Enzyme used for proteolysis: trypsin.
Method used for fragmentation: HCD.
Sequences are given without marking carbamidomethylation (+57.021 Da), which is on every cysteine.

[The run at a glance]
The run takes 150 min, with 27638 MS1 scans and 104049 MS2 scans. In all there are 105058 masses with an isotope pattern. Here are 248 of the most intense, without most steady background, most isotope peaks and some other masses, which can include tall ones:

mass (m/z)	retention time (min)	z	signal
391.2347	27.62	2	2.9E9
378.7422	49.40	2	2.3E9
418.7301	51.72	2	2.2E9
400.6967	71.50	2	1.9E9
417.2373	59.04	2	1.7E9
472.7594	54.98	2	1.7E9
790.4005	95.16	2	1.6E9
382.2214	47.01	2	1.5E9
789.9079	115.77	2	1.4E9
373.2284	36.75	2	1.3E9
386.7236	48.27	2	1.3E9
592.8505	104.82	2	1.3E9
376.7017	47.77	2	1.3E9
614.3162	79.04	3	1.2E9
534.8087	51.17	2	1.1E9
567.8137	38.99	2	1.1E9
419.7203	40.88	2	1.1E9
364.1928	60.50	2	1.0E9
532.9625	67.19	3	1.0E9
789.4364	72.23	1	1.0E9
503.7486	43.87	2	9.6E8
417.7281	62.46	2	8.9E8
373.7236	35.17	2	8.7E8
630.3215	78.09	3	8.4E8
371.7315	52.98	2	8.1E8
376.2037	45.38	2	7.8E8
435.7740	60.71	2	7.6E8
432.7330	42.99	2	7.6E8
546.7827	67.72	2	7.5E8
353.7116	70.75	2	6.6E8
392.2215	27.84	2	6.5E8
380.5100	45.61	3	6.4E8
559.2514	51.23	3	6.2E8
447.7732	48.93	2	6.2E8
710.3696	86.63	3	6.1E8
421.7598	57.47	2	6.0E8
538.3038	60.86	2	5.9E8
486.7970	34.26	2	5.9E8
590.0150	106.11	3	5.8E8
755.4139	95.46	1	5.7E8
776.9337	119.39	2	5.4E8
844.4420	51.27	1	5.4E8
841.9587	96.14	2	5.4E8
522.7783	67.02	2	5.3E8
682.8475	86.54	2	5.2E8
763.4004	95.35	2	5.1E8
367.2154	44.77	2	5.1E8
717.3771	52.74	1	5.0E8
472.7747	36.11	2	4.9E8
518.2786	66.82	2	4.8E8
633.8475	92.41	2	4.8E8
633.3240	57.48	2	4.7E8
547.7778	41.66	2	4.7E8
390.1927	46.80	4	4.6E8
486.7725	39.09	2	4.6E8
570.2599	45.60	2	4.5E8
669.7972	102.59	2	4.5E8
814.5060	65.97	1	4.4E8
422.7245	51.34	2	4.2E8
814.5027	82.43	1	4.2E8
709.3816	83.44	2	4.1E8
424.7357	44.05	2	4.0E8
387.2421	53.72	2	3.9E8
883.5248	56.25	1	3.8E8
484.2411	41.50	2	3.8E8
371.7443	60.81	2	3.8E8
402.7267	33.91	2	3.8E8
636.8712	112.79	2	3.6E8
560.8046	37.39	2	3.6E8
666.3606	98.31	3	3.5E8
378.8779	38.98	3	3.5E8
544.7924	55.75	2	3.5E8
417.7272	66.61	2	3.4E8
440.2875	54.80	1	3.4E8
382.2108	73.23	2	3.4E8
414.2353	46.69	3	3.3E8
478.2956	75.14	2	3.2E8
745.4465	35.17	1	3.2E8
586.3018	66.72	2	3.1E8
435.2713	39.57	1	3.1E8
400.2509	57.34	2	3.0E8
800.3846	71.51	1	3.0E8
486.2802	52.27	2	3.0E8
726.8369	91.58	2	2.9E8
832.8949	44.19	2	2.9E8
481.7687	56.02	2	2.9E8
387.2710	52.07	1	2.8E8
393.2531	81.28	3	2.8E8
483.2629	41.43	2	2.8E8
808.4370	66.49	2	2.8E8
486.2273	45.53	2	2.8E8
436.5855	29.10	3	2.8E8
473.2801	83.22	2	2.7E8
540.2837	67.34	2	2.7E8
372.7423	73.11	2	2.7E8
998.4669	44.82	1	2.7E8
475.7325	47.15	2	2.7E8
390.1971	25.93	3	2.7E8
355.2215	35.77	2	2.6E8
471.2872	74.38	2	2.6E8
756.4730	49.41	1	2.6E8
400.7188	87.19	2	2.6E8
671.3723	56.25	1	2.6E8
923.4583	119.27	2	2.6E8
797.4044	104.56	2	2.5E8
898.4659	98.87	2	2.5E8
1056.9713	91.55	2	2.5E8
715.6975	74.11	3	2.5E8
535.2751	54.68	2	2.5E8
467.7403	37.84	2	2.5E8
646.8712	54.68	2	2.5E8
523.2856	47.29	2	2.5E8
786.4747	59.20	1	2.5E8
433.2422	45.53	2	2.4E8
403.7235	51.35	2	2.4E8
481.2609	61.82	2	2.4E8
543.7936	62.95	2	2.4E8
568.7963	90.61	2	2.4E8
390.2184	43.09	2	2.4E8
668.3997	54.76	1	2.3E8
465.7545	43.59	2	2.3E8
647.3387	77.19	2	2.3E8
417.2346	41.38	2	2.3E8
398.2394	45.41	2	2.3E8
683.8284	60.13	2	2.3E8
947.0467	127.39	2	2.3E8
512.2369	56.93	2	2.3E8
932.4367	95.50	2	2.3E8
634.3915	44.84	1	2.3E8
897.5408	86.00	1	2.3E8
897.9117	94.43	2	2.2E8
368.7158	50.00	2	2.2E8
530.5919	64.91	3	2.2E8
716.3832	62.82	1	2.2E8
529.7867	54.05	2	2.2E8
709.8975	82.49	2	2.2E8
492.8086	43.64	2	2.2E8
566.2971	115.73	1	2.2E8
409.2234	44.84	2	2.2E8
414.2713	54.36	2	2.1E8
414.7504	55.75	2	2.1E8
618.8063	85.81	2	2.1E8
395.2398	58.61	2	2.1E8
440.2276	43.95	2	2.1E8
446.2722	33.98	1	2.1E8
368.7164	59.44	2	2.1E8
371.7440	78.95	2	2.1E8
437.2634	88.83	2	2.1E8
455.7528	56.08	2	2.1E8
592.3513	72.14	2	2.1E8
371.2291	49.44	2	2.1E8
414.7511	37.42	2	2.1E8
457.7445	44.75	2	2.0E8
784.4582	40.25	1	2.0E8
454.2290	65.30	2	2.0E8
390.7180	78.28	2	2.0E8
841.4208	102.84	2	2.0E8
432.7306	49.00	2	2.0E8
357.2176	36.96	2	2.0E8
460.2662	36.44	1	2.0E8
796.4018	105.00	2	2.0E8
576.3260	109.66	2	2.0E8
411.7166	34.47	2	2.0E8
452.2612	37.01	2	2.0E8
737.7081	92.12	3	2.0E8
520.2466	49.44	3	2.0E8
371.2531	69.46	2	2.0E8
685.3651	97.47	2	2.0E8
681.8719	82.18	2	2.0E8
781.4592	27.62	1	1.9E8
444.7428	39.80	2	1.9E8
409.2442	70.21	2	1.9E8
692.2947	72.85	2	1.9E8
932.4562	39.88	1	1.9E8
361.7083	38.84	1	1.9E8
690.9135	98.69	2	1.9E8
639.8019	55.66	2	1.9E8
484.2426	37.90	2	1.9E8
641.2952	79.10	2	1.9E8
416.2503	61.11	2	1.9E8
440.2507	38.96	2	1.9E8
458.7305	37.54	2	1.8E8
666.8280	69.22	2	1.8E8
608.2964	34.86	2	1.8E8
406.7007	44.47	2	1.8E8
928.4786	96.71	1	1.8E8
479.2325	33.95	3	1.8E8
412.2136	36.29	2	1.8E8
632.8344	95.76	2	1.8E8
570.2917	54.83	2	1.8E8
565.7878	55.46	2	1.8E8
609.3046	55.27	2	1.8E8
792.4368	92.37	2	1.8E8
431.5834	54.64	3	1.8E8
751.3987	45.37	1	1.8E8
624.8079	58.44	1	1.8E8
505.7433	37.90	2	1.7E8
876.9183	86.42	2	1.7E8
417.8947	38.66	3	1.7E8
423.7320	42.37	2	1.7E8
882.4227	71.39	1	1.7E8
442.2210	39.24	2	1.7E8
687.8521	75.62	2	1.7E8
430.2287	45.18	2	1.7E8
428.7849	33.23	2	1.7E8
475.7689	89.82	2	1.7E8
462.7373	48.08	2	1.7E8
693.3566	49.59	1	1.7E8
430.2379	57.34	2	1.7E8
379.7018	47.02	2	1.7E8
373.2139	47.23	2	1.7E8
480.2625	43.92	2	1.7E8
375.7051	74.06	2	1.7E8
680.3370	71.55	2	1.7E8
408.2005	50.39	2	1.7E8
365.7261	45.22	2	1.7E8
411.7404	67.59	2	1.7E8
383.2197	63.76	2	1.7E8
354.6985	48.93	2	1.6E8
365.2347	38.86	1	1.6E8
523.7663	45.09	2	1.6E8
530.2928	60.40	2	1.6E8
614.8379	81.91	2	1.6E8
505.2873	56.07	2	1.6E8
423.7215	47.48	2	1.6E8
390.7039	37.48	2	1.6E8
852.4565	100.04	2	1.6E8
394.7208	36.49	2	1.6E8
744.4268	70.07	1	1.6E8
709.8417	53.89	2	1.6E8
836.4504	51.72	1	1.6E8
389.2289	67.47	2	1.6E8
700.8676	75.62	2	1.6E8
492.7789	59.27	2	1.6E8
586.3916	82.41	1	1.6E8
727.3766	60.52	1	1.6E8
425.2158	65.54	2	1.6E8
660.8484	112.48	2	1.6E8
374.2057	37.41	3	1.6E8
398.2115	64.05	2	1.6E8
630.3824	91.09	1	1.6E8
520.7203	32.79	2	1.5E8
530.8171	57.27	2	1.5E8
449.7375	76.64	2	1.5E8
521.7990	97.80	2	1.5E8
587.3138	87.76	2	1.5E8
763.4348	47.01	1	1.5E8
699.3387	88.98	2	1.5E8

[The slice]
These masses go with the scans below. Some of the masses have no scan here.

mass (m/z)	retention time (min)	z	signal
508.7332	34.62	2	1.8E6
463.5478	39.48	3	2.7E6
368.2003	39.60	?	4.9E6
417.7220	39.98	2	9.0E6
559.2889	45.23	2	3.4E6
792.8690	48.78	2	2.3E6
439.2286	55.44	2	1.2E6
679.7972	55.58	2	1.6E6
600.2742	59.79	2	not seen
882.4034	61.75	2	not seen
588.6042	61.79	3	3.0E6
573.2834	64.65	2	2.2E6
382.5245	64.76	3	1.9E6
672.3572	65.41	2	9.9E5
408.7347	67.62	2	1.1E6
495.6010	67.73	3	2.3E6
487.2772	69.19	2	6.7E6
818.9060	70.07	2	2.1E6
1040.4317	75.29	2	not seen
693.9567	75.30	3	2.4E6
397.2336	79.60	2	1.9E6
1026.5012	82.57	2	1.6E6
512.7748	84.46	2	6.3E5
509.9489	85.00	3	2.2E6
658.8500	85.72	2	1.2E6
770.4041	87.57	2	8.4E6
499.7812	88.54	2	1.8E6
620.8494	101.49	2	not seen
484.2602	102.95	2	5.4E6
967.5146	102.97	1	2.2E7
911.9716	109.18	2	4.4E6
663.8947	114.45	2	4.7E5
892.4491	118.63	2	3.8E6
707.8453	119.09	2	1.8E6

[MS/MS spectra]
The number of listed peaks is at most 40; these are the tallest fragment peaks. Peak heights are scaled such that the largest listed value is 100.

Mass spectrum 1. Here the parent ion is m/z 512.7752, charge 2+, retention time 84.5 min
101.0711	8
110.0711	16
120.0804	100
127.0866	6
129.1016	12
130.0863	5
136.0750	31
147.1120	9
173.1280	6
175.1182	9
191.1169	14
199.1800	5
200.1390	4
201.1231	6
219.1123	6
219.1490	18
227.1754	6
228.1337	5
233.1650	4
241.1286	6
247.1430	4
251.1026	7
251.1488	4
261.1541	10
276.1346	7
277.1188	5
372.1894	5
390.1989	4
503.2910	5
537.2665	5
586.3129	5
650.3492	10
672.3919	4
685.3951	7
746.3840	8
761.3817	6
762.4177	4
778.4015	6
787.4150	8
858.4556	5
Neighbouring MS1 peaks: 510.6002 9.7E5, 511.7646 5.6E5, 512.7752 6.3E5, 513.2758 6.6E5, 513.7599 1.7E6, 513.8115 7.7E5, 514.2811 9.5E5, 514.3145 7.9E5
Candidate: VFQLFENK
Assignment confidence: high, 99%
Explained peaks: y1 (147.1120), y2 (261.1541), y3 (390.1989), y4 (537.2665), y5 (650.3492), y6 (778.4015), b2 (247.1430), y1-H2O (129.1016), y1-NH3 (130.0863), y3-H2O (372.1894), y6-NH3 (761.3817), b6-H2O (746.3840), a2 (219.1490), int. FQ (276.1346), int. FE (277.1188), imm Q (101.0711), imm F (120.0804)

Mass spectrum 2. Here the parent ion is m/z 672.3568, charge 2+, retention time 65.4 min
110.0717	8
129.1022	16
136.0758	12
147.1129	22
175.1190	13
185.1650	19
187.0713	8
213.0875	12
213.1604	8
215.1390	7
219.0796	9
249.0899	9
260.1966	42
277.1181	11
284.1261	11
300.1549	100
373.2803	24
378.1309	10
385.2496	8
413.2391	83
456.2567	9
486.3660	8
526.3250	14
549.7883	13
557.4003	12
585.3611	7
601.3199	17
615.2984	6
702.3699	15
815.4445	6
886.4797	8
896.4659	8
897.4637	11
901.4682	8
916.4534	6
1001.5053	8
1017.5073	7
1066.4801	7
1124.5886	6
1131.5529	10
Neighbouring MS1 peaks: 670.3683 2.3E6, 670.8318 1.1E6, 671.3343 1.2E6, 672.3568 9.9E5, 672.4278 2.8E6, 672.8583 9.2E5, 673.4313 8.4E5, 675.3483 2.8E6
Candidate: VLNTDDTPVIEK
Assignment confidence: fairly high, 90%
Explained peaks: y1 (147.1129), y5 (585.3611), y8 (916.4534), y9 (1017.5073), y10 (1131.5529), b2 (213.1604), y1-H2O (129.1022), a2 (185.1650)

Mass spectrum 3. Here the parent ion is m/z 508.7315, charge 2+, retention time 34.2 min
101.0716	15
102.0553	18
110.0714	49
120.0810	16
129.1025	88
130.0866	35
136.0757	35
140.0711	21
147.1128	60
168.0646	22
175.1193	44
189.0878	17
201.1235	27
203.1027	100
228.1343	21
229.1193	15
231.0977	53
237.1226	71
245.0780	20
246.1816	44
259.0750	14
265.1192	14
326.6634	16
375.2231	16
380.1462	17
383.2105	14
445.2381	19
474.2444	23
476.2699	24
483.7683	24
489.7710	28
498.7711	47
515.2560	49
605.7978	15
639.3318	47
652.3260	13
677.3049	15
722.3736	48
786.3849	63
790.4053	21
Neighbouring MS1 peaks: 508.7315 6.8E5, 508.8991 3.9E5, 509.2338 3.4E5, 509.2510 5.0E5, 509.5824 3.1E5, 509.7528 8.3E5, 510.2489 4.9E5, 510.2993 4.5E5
Candidate: TEM[+15.9949]YTEVK
Assignment confidence: high, 99%
Explained peaks: y1 (147.1128), y2 (246.1816), y3 (375.2231), y4 (476.2699), y5 (639.3318), b2 (231.0977), y1-H2O (129.1025), y1-NH3 (130.0866), y6-CH4SO (722.3736), a2 (203.1027), imm E (102.0553), imm Y (136.0757)

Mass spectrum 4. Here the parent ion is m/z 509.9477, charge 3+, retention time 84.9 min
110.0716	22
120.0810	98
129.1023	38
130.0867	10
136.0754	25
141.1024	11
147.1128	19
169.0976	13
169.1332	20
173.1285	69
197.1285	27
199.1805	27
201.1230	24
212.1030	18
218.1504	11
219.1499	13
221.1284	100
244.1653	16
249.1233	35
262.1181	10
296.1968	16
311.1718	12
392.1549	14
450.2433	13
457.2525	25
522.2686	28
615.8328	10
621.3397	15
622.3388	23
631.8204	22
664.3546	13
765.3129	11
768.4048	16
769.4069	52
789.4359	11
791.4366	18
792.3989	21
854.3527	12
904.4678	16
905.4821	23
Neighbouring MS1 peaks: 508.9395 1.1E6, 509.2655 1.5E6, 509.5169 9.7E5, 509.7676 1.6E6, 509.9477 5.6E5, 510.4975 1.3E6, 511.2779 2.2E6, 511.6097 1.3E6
Candidate: SIPNVLDGFKPGQR
Assignment confidence: fairly high, 90%
Explained peaks: y4 (457.2525), y7 (789.4359), y8 (904.4678), y11++ (615.8328), y12++ (664.3546), b2 (201.1230), a2 (173.1285), int. PNV (311.1718), imm F (120.0810)

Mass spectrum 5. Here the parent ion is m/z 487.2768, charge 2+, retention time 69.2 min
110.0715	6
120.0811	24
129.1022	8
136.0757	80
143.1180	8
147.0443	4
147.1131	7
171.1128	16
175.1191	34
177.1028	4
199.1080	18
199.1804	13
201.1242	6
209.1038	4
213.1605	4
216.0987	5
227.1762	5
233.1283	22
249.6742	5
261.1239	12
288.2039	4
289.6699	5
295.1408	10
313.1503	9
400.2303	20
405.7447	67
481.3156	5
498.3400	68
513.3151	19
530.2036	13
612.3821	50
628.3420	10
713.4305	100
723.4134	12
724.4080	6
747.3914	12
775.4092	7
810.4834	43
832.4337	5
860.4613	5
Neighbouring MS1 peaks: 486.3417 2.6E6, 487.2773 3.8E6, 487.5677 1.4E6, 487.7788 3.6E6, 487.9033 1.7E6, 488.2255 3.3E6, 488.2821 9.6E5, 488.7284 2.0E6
Candidate: YPTNPLIR
Assignment confidence: high, 99%
Explained peaks: y1 (175.1191), y2 (288.2039), y4 (498.3400), y4++ (249.6742), y5 (612.3821), y6 (713.4305), y7 (810.4834), y7++ (405.7447), b2 (261.1239), y4-NH3 (481.3156), a2 (233.1283), int. PT-CO (171.1128), int. PT (199.1080), int. LI-CO (199.1804), int. TN (216.0987), int. LI (227.1762), int. PTN-H2O (295.1408), int. PTN (313.1503), imm Y (136.0757)

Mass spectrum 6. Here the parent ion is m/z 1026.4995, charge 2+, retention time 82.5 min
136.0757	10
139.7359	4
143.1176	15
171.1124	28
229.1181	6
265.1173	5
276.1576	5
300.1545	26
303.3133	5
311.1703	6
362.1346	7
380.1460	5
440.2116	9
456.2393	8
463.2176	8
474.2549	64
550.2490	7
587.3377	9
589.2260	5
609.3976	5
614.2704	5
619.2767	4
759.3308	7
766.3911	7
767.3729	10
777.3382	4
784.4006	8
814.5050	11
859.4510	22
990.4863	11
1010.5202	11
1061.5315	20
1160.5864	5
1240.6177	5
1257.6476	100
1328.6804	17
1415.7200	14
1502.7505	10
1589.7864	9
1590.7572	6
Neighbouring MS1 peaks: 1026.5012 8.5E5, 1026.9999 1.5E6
Candidate: AVEYSSSAPVAMGNTLPTEK
Assignment confidence: high, 99%
Explained peaks: y2 (276.1576), y4 (474.2549), y5 (587.3377), y8 (859.4510), y9 (990.4863), y10 (1061.5315), y11 (1160.5864), y12 (1257.6476), y13 (1328.6804), y14 (1415.7200), y15 (1502.7505), y16 (1589.7864), b2 (171.1124), b3 (300.1545), b4 (463.2176), b5 (550.2490), y4-H2O (456.2393), y12-NH3 (1240.6177), b6-H2O (619.2767), b8-H2O (777.3382), a2 (143.1176), int. VE (229.1181), int. EYS-H2O (362.1346), int. EYS (380.1460), imm Y (136.0757)

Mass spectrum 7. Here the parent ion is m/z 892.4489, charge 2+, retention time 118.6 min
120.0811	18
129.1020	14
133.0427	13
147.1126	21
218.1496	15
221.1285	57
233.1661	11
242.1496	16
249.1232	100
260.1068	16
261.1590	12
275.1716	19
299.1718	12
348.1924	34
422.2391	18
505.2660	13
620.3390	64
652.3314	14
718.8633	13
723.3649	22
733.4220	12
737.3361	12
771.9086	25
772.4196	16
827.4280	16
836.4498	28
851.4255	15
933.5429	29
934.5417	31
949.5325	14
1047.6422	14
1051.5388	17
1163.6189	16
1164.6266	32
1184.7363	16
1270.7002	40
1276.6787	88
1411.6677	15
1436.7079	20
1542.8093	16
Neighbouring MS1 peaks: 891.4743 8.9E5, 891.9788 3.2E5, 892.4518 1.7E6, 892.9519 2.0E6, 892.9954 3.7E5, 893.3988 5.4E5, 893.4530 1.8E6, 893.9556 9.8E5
Candidate: unknown

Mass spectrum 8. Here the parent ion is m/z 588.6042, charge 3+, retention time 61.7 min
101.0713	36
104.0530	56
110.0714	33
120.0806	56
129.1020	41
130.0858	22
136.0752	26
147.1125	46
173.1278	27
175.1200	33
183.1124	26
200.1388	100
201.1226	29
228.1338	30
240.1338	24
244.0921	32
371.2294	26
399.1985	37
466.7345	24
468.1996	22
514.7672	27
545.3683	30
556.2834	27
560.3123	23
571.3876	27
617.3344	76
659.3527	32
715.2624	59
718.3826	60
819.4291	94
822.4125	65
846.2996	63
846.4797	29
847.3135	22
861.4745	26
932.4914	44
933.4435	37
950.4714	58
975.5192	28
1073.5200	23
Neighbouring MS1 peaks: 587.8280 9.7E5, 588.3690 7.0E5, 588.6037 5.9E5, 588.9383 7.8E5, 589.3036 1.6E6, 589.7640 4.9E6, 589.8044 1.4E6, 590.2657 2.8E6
Candidate: HCGISCMVTTGGTNLR
Assignment confidence: high, 99%
Explained peaks: y1 (175.1200), y5 (560.3123), y6 (617.3344), y7 (718.3826), y8 (819.4291), b4 (468.1996), b6 (715.2624), b7 (846.2996), imm M (104.0530), imm H (110.0714)
Likely interfering peptide: NLQYFIHDK/2 at m/z 589.30, with y1 (147.1125), b2 (228.1338), y3 (399.1985), y5 (659.3527), y6 (822.4125), y7 (950.4714)

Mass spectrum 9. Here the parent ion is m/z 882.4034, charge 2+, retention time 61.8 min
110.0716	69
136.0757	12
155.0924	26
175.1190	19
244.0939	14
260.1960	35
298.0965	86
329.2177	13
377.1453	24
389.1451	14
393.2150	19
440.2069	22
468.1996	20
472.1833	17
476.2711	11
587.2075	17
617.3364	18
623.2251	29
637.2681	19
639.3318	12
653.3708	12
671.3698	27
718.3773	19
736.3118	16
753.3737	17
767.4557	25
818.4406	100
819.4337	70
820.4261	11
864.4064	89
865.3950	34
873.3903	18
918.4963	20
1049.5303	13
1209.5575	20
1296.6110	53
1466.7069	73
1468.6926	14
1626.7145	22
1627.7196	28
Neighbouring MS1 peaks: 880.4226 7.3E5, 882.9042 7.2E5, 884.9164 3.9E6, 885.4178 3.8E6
The same neutral mass as scan 8, at another charge and at about the same time. Recurring here: that scan's b4, y1, y6, y7 and y8.
Candidate: HCGISCMVTTGGTNLR
Assignment confidence: high, 99%
Explained peaks: y1 (175.1190), y6 (617.3364), y7 (718.3773), y8 (819.4337), y9 (918.4963), y10 (1049.5303), y11 (1209.5575), y12 (1296.6110), y14 (1466.7069), y15 (1626.7145), b2 (298.0965), b4 (468.1996), a4 (440.2069), p-H2O++ (873.3903), imm H (110.0716), y15 isotope (1627.7196)

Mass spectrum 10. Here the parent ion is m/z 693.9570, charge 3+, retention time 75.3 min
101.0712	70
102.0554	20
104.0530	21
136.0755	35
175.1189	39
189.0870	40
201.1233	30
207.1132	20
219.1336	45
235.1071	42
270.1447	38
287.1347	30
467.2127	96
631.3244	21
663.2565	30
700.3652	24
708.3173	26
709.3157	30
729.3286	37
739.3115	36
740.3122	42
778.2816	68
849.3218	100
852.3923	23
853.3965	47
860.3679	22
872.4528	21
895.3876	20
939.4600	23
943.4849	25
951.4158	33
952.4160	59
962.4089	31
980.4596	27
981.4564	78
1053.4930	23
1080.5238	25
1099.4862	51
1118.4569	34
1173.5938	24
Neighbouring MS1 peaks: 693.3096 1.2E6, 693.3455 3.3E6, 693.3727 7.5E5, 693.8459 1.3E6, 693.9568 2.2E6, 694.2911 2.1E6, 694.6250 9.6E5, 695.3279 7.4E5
Candidate: GGHVSQYMEELADDDEER
Assignment confidence: fairly high, 90%
Explained peaks: y1 (175.1189), y5 (663.2565), y6 (778.2816), y7 (849.3218), y8 (962.4089), b7 (729.3286), b8 (860.3679), b10 (1118.4569), b13++ (709.3157), y2-NH3 (287.1347), imm Q (101.0712), imm E (102.0554), imm M (104.0530), imm Y (136.0755)

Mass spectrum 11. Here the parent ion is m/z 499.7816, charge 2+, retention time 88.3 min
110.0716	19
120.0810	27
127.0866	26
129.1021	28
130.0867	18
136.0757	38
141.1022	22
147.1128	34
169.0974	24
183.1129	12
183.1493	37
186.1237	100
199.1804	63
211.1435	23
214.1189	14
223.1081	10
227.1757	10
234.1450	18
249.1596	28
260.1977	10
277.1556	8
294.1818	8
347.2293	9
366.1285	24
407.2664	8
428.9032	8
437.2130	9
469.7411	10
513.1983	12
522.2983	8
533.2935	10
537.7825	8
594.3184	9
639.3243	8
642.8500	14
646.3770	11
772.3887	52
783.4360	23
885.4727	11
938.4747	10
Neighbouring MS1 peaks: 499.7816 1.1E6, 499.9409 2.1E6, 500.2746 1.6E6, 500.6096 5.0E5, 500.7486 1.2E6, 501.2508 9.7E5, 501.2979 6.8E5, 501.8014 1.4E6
Candidate: IISYDFIK
Assignment confidence: high, 99%
Explained peaks: y1 (147.1128), y2 (260.1977), y3 (407.2664), y4 (522.2983), y6 (772.3887), y7 (885.4727), b2 (227.1757), y1-H2O (129.1021), y1-NH3 (130.0867), a2 (199.1804), int. SYD (366.1285), int. SYDF (513.1983), imm F (120.0810), imm Y (136.0757)

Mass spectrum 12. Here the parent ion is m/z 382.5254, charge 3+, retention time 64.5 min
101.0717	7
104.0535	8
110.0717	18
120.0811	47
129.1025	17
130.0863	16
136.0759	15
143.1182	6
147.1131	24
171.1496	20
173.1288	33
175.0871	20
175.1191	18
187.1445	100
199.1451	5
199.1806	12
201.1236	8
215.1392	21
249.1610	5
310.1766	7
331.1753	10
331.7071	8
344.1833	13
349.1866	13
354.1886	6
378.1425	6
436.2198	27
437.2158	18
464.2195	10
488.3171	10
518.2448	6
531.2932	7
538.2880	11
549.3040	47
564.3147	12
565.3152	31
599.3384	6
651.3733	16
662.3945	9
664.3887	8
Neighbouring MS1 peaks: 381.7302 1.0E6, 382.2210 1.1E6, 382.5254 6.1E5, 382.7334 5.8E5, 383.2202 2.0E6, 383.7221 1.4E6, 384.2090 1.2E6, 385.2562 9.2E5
Candidate: SLEEHIFDR
Assignment confidence: high, 99%
Explained peaks: y1 (175.1191), y3 (437.2158), y5++ (344.1833), b2 (201.1236), y7-H2O++ (464.2195), a2 (173.1288), imm H (110.0717), imm F (120.0811)

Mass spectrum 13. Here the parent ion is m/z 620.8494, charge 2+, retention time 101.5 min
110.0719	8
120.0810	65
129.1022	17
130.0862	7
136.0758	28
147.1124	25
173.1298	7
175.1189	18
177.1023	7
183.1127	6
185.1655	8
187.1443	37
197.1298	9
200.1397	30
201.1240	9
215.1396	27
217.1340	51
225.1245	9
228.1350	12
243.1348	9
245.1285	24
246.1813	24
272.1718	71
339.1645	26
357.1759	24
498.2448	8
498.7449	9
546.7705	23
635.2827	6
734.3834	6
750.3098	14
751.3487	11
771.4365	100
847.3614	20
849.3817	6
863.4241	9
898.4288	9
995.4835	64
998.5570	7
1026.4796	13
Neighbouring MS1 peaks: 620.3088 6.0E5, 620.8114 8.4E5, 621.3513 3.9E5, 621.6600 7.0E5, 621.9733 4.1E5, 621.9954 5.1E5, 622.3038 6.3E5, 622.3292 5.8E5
Candidate: ELNIPGITIDR
Assignment confidence: medium, 70%
Explained peaks: y1 (175.1189), y7 (771.4365), y9 (998.5570), b2 (243.1348), b3 (357.1759), b2-H2O (225.1245), b3-H2O (339.1645), a2 (215.1396)

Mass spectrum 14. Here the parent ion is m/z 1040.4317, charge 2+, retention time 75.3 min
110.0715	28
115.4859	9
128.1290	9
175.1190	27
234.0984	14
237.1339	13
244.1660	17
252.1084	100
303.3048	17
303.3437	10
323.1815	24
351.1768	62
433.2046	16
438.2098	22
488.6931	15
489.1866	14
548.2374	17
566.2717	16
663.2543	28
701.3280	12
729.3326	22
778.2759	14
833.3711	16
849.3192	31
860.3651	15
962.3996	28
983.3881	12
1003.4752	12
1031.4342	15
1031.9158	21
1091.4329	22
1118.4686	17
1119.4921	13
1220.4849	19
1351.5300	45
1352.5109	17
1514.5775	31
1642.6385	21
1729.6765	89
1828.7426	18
The same neutral mass as scan 10, at another charge and at about the same time. Recurring here: that scan's b7, b8, b10, y1, y5, y6, y7 and y8.
Candidate: GGHVSQYMEELADDDEER
Assignment confidence: high, 99%
Explained peaks: y1 (175.1190), y3 (433.2046), y4 (548.2374), y5 (663.2543), y6 (778.2759), y7 (849.3192), y8 (962.3996), y9 (1091.4329), y10 (1220.4849), y11 (1351.5300), y12 (1514.5775), y13 (1642.6385), y14 (1729.6765), y15 (1828.7426), b3 (252.1084), b4 (351.1768), b5 (438.2098), b6 (566.2717), b7 (729.3326), b8 (860.3651), b10 (1118.4686), b3-H2O (234.0984), a4 (323.1815), p-H2O++ (1031.4342), p-NH3++ (1031.9158), int. HV (237.1339), imm H (110.0715)

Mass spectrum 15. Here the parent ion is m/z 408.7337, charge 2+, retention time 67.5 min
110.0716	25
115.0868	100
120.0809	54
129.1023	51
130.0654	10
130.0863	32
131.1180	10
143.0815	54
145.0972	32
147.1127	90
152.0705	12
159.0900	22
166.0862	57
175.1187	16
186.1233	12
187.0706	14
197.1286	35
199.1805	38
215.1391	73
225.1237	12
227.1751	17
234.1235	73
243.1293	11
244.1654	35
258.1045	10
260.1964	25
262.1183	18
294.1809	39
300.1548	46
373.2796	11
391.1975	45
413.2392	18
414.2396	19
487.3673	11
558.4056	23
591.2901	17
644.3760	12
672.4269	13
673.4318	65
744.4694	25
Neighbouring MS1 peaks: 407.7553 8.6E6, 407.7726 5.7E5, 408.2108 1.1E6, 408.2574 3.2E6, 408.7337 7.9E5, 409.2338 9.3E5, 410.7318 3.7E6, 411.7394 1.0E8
Candidate: TAWTLPK
Assignment confidence: medium, 65%
Explained peaks: y1 (147.1127), y2 (244.1654), y5 (644.3760), y1-H2O (129.1023), y1-NH3 (130.0863), a2 (145.0972), imm W (159.0900)

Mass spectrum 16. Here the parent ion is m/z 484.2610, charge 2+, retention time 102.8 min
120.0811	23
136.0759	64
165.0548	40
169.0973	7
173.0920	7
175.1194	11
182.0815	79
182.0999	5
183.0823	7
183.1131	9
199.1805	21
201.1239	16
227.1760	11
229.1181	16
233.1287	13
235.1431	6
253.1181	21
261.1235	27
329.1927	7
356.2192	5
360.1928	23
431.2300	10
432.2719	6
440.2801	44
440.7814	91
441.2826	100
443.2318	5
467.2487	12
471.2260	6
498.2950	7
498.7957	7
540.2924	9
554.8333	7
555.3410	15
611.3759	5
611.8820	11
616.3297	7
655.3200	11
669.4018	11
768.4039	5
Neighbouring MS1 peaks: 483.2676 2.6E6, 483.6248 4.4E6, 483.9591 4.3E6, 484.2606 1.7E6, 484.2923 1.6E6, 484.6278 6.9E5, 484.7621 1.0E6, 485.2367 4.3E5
Candidate: LIEPYVAY
Assignment confidence: high, 98%
Explained peaks: y1 (182.0815), y2 (253.1181), b2 (227.1760), b3 (356.2192), b5 (616.3297), a2 (199.1805), int. PYV (360.1928), int. PYVA (431.2300), imm Y (136.0759)

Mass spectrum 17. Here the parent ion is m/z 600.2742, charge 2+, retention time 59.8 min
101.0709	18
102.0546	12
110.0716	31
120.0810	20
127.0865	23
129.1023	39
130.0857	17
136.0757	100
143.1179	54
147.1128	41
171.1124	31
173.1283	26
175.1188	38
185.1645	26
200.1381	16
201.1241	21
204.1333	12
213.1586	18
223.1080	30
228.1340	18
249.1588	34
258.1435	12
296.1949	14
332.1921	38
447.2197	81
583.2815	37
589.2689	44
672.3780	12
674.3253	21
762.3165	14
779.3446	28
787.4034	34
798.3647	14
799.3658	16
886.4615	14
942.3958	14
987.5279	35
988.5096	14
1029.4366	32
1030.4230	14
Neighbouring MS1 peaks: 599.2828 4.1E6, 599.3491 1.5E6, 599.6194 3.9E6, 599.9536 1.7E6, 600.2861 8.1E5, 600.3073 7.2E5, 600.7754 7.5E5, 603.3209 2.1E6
Candidate: GISYW[+3.9949]GENNR
Assignment confidence: fairly high, 90%
Explained peaks: y1 (175.1188), y5 (589.2689), y6 (779.3446), y7 (942.3958), y8 (1029.4366), b2 (171.1124), b3 (258.1435), y6-NH3 (762.3165), a2 (143.1179), imm E (102.0546), imm Y (136.0757)

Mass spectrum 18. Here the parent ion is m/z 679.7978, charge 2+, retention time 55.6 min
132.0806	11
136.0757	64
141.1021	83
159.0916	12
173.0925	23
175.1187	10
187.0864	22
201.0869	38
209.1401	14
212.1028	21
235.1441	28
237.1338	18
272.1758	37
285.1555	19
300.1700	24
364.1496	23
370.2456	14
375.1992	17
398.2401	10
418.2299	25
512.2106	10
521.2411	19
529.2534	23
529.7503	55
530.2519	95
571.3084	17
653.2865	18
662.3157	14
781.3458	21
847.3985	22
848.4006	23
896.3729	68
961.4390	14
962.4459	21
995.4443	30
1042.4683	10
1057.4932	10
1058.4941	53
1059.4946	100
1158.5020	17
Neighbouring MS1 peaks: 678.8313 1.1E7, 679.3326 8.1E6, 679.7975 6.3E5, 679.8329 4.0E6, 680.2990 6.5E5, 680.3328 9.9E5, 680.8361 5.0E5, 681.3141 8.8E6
Candidate: AEYVDQYDAER
Assignment confidence: high, 99%
Explained peaks: y1 (175.1187), y3 (375.1992), y5 (653.2865), y6 (781.3458), y7 (896.3729), y8 (995.4443), y9 (1158.5020), b2 (201.0869), b3 (364.1496), a2 (173.0925), imm Y (136.0757)

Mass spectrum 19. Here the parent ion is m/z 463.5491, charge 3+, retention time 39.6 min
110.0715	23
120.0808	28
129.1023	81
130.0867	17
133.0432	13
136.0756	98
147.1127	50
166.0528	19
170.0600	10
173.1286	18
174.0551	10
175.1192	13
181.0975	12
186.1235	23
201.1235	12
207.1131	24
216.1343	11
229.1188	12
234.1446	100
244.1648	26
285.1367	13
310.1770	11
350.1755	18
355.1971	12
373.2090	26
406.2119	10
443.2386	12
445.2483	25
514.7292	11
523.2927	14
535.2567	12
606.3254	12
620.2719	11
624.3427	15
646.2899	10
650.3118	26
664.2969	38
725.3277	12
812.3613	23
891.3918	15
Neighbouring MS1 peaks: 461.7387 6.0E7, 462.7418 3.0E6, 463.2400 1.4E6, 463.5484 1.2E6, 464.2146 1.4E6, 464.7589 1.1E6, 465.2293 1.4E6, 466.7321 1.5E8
Candidate: NVFHEAASCPEK
Assignment confidence: fairly high, 90%
Explained peaks: y1 (147.1127), y3 (373.2090), y5 (620.2719), y8 (891.3918), y9++ (514.7292), y1-H2O (129.1023), y1-NH3 (130.0867), y3-H2O (355.1971), a2 (186.1235), imm H (110.0715), imm F (120.0808), imm C(cam) (133.0432)

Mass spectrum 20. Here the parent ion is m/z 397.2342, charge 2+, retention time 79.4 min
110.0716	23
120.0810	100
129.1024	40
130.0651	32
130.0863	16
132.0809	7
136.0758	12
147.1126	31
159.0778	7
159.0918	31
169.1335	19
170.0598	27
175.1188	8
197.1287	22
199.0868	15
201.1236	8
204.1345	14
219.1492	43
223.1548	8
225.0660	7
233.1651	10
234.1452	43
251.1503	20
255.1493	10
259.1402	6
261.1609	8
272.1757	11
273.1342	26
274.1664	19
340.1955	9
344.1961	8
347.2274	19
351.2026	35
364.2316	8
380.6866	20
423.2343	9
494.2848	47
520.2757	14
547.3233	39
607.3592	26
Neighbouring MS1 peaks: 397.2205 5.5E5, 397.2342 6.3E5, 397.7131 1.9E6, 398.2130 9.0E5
Candidate: VFPVFGK
Assignment confidence: fairly high, 95%
Explained peaks: y1 (147.1126), y2 (204.1345), y3 (351.2026), y5 (547.3233), y5++ (274.1664), b3 (344.1961), y1-H2O (129.1024), y1-NH3 (130.0863), a2 (219.1492), imm F (120.0810)

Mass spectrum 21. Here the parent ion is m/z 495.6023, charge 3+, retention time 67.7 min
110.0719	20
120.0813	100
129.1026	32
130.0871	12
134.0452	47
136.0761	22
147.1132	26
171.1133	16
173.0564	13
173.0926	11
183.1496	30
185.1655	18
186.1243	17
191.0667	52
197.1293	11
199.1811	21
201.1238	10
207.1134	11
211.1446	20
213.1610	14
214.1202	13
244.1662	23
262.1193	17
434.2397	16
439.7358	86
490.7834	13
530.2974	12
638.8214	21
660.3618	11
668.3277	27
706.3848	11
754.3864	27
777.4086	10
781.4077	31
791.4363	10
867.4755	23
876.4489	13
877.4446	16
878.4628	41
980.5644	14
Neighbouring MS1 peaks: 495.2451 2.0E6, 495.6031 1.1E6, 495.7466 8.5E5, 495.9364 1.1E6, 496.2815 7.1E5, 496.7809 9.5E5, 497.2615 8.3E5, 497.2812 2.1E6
Candidate: GSFNVILSHANTPK
Assignment confidence: fairly high, 90%
Explained peaks: y1 (147.1132), y2 (244.1662), y5 (530.2974), y7 (754.3864), y8 (867.4755), y8++ (434.2397), y9 (980.5644), y9++ (490.7834), y1-H2O (129.1026), y1-NH3 (130.0871), imm H (110.0719), imm F (120.0813)

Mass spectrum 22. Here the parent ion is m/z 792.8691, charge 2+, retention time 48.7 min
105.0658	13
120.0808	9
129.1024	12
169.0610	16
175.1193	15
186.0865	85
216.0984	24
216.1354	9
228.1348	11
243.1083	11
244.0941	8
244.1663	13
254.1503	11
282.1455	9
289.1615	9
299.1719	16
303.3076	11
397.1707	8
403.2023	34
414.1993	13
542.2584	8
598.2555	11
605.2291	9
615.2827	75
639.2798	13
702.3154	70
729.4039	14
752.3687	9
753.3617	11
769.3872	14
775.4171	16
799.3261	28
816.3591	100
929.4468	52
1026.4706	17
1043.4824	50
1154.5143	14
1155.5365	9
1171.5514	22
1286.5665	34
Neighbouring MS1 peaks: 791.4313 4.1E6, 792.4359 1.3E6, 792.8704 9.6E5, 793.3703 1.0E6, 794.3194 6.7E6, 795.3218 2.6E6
Candidate: ANLDQNLNSPDNNR
Assignment confidence: high, 99%
Explained peaks: y1 (175.1193), y2 (289.1615), y3 (403.2023), y5 (615.2827), y6 (702.3154), y7 (816.3591), y8 (929.4468), y9 (1043.4824), y10 (1171.5514), y11 (1286.5665), b2 (186.0865), b3 (299.1719), b4 (414.1993), b5 (542.2584), b7 (769.3872), y5-NH3 (598.2555), y7-NH3 (799.3261), y9-NH3 (1026.4706), y10-NH3 (1154.5143), b2-NH3 (169.0610), b3-NH3 (282.1455), b4-NH3 (397.1707), b6-NH3 (639.2798), b7-NH3 (752.3687), int. DQ-CO (216.0984), int. NL (228.1348), int. QN (243.1083), int. DQ (244.0941)

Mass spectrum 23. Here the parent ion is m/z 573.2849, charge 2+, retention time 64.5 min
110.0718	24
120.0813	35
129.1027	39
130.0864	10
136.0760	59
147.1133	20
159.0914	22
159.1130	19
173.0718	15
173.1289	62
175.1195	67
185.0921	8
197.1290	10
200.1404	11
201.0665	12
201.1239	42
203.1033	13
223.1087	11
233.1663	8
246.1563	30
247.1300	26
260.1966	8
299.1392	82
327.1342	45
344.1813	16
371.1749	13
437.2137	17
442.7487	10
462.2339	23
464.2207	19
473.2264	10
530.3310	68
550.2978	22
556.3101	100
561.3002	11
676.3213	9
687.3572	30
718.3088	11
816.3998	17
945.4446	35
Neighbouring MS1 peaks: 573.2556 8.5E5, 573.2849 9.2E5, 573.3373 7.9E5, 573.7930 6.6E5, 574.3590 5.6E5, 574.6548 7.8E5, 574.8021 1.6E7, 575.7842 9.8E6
The same neutral mass as scan 12, at another charge and at about the same time. Shared peaks include scan 12's b2, y1, y3 and y5++.
Candidate: SLEEHIFDR
Assignment confidence: high, 99%
Explained peaks: y1 (175.1195), y3 (437.2137), y4 (550.2978), y5 (687.3572), y5++ (344.1813), y6 (816.3998), y7 (945.4446), y7++ (473.2264), b2 (201.1239), y7-H2O++ (464.2207), a2 (173.1289), imm H (110.0718), imm F (120.0813)

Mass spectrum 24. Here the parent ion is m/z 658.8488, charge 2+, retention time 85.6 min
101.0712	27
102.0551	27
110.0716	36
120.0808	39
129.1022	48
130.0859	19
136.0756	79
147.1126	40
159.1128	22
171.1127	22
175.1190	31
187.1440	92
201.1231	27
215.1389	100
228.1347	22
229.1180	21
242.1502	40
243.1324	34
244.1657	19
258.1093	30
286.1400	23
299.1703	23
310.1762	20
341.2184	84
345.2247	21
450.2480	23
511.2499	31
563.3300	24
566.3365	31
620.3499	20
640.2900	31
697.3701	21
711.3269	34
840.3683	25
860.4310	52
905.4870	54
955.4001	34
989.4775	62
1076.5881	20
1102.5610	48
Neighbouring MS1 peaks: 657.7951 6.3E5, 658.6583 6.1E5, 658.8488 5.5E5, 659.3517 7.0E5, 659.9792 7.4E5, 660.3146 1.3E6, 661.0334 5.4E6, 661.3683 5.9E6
Candidate: TLIEYMGPAPPK
Assignment confidence: high, 99%
Explained peaks: y1 (147.1126), y2 (244.1657), y3 (341.2184), y7 (697.3701), y8 (860.4310), y9 (989.4775), y10 (1102.5610), b2 (215.1389), y1-H2O (129.1022), y1-NH3 (130.0859), a2 (187.1440), int. IE (243.1324), imm E (102.0551), imm Y (136.0756)

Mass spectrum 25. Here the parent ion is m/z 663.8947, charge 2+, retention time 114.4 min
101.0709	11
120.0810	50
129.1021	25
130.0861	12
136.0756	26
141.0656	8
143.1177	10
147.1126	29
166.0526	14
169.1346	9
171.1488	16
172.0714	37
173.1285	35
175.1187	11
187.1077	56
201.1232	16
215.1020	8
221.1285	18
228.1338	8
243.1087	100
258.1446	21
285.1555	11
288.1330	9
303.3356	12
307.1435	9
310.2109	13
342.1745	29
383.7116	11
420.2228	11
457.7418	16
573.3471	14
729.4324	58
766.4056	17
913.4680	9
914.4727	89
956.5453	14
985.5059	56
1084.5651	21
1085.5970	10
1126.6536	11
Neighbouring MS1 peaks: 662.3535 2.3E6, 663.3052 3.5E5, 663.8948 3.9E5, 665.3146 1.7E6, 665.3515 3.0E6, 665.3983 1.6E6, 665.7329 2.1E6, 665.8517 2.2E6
Candidate: SLGLNIPVILCK
Assignment confidence: high, 99%
Explained peaks: y1 (147.1126), y2 (307.1435), y3 (420.2228), y6 (729.4324), y10 (1126.6536), b2 (201.1232), b3 (258.1446), y1-H2O (129.1021), y1-NH3 (130.0861), a2 (173.1285), int. GLN (285.1555), int. IPV (310.2109)

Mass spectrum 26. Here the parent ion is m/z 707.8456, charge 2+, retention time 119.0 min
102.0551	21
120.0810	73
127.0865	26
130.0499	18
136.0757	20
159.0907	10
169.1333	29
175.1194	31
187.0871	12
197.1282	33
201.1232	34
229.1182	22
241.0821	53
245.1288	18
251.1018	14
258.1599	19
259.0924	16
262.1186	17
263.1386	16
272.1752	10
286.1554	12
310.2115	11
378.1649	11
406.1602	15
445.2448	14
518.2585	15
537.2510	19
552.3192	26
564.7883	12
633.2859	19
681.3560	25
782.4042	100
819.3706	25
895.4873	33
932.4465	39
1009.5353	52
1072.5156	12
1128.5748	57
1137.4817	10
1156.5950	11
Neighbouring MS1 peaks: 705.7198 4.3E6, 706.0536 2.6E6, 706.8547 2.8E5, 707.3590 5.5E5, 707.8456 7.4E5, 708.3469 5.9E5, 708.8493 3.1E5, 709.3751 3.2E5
Candidate: [+42.0106]-SEFNITETYLR
Assignment confidence: high, 99%
Explained peaks: y1 (175.1194), y4 (552.3192), y5 (681.3560), y6 (782.4042), y7 (895.4873), y8 (1009.5353), y9 (1156.5950), b1 (130.0499), b2 (259.0924), b3 (406.1602), b5 (633.2859), b2-H2O (241.0821), a1 (102.0551), a3 (378.1649), int. FN (262.1186), imm F (120.0810), imm Y (136.0757)

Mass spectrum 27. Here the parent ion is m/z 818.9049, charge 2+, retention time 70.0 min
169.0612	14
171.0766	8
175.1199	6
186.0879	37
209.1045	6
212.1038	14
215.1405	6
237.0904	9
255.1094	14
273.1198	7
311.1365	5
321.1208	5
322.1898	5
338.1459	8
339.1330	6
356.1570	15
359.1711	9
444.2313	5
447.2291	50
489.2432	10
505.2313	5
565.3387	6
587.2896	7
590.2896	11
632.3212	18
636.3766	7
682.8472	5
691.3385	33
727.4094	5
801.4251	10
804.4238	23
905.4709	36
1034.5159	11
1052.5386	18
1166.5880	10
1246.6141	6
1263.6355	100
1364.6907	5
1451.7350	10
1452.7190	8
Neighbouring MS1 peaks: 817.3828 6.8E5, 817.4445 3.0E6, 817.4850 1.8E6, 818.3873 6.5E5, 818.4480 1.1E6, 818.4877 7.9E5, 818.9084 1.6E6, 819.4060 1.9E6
Candidate: GQSTPNFTLTTGQER
Assignment confidence: high, 99%
Explained peaks: y1 (175.1199), y4 (489.2432), y5 (590.2896), y6 (691.3385), y7 (804.4238), y8 (905.4709), y9 (1052.5386), y10 (1166.5880), y11 (1263.6355), y11++ (632.3212), y12 (1364.6907), y12++ (682.8472), b2 (186.0879), b3 (273.1198), y8-H2O++ (444.2313), y11-NH3 (1246.6141), b2-NH3 (169.0612), b3-H2O (255.1094), b4-H2O (356.1570), int. PN (212.1038), int. TL (215.1405), int. PNF (359.1711)

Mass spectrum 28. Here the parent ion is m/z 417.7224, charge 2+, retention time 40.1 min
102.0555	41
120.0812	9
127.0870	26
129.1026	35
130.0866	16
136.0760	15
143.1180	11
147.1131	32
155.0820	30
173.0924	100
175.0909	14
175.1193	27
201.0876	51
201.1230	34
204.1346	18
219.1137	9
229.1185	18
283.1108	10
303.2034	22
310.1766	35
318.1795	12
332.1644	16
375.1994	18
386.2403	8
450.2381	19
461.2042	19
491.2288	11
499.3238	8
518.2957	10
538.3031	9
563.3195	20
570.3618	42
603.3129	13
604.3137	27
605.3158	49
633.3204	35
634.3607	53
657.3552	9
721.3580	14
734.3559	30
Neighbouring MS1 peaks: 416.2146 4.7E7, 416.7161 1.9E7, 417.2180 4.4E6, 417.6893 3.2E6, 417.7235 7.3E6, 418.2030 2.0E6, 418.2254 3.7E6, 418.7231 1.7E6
Candidate: AEALM[+15.9949]VGK
Assignment confidence: high, 99%
Explained peaks: y1 (147.1131), y2 (204.1346), y3 (303.2034), y4 (450.2381), y5 (563.3195), y6 (634.3607), b2 (201.0876), y1-H2O (129.1026), y1-NH3 (130.0866), y4-CH4SO (386.2403), y5-CH4SO (499.3238), y6-CH4SO (570.3618), a2 (173.0924), int. ALM[+15.9949] (332.1644), int. EALM[+15.9949] (461.2042), imm E (102.0555)

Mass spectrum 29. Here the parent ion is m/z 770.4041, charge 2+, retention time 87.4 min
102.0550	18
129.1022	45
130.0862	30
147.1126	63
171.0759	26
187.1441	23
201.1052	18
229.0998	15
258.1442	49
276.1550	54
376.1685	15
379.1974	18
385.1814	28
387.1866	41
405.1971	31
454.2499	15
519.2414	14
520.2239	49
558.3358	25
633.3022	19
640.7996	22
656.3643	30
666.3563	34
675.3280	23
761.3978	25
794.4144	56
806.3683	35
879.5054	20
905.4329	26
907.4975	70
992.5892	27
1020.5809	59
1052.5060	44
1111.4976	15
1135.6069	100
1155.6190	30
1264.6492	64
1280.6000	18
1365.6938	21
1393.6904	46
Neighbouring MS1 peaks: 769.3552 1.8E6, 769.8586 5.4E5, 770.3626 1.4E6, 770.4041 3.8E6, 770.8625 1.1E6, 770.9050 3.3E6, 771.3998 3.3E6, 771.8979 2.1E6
Candidate: [+42.0106]-ADRPAIQLIDEEK
Assignment confidence: high, 99%
Explained peaks: y1 (147.1126), y2 (276.1550), y3 (405.1971), y4 (520.2239), y5 (633.3022), y10 (1155.6190), y11++ (656.3643), b3 (385.1814), b6 (666.3563), b7 (794.4144), b8 (907.4975), b8++ (454.2499), b9 (1020.5809), b10 (1135.6069), b11 (1264.6492), b12 (1393.6904), y1-H2O (129.1022), y1-NH3 (130.0862), y2-H2O (258.1442), y3-H2O (387.1866), a8 (879.5054), a9 (992.5892), a12 (1365.6938), p-H2O++ (761.3978), imm E (102.0550)

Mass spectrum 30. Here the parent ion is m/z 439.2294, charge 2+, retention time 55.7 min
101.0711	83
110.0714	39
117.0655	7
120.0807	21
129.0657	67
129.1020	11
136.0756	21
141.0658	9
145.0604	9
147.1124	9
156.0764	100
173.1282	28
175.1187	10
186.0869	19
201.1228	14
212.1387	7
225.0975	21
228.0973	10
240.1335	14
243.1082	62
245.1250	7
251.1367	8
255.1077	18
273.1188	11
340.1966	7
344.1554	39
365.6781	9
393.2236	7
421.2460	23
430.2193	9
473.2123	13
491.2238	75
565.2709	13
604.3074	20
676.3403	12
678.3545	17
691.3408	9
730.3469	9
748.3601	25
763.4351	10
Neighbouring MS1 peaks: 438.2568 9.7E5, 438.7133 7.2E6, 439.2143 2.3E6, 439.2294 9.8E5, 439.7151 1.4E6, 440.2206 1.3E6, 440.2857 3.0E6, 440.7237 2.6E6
Candidate: QAIGDAFR
Assignment confidence: high, 98%
Explained peaks: y1 (175.1187), y3 (393.2236), y5 (565.2709), y6 (678.3545), y4-NH3 (491.2238), a1 (101.0711), p-H2O++ (430.2193), imm F (120.0807)

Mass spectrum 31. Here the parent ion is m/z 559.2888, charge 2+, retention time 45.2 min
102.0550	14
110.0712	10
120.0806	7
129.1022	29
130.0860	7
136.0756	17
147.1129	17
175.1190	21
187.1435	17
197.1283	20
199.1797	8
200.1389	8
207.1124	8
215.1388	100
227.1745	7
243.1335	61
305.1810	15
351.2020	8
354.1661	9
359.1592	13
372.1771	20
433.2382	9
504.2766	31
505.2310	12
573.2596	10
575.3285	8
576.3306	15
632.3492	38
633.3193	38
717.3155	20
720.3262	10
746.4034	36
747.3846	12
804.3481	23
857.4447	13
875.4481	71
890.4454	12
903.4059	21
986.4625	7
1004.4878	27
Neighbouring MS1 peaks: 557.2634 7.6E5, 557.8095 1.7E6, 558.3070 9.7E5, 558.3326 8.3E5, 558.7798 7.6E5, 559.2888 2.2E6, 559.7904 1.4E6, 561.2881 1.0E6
Candidate: LEELEAQSAK
Assignment confidence: high, 99%
Explained peaks: y1 (147.1129), y3 (305.1810), y4 (433.2382), y5 (504.2766), y6 (633.3193), y7 (746.4034), y8 (875.4481), y9 (1004.4878), b2 (243.1335), b3 (372.1771), y1-H2O (129.1022), y1-NH3 (130.0860), y2-H2O (200.1389), b3-H2O (354.1661), a2 (215.1388), imm E (102.0550)

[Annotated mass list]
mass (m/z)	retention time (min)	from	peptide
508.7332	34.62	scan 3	TEM[+15.9949]YTEVK
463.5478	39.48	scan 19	NVFHEAASCPEK
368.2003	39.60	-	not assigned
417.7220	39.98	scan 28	AEALM[+15.9949]VGK
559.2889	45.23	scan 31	LEELEAQSAK
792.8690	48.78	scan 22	ANLDQNLNSPDNNR
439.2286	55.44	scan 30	QAIGDAFR
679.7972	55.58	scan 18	AEYVDQYDAER
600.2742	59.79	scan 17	GISYW[+3.9949]GENNR
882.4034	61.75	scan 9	HCGISCMVTTGGTNLR
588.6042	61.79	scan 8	HCGISCMVTTGGTNLR
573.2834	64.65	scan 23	SLEEHIFDR
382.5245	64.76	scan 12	SLEEHIFDR
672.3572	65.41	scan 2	VLNTDDTPVIEK
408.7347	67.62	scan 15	TAWTLPK (uncertain)
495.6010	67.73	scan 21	GSFNVILSHANTPK
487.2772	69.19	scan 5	YPTNPLIR
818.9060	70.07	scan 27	GQSTPNFTLTTGQER
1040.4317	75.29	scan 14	GGHVSQYMEELADDDEER
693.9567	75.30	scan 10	GGHVSQYMEELADDDEER
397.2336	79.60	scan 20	VFPVFGK
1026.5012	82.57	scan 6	AVEYSSSAPVAMGNTLPTEK
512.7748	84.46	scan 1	VFQLFENK
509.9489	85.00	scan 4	SIPNVLDGFKPGQR
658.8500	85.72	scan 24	TLIEYMGPAPPK
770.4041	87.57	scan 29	[+42.0106]-ADRPAIQLIDEEK
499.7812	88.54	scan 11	IISYDFIK
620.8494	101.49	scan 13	ELNIPGITIDR (uncertain)
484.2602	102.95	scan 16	LIEPYVAY
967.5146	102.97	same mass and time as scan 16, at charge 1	LIEPYVAY
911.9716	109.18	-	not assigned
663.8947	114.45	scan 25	SLGLNIPVILCK
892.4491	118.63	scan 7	not assigned
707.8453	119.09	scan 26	[+42.0106]-SEFNITETYLR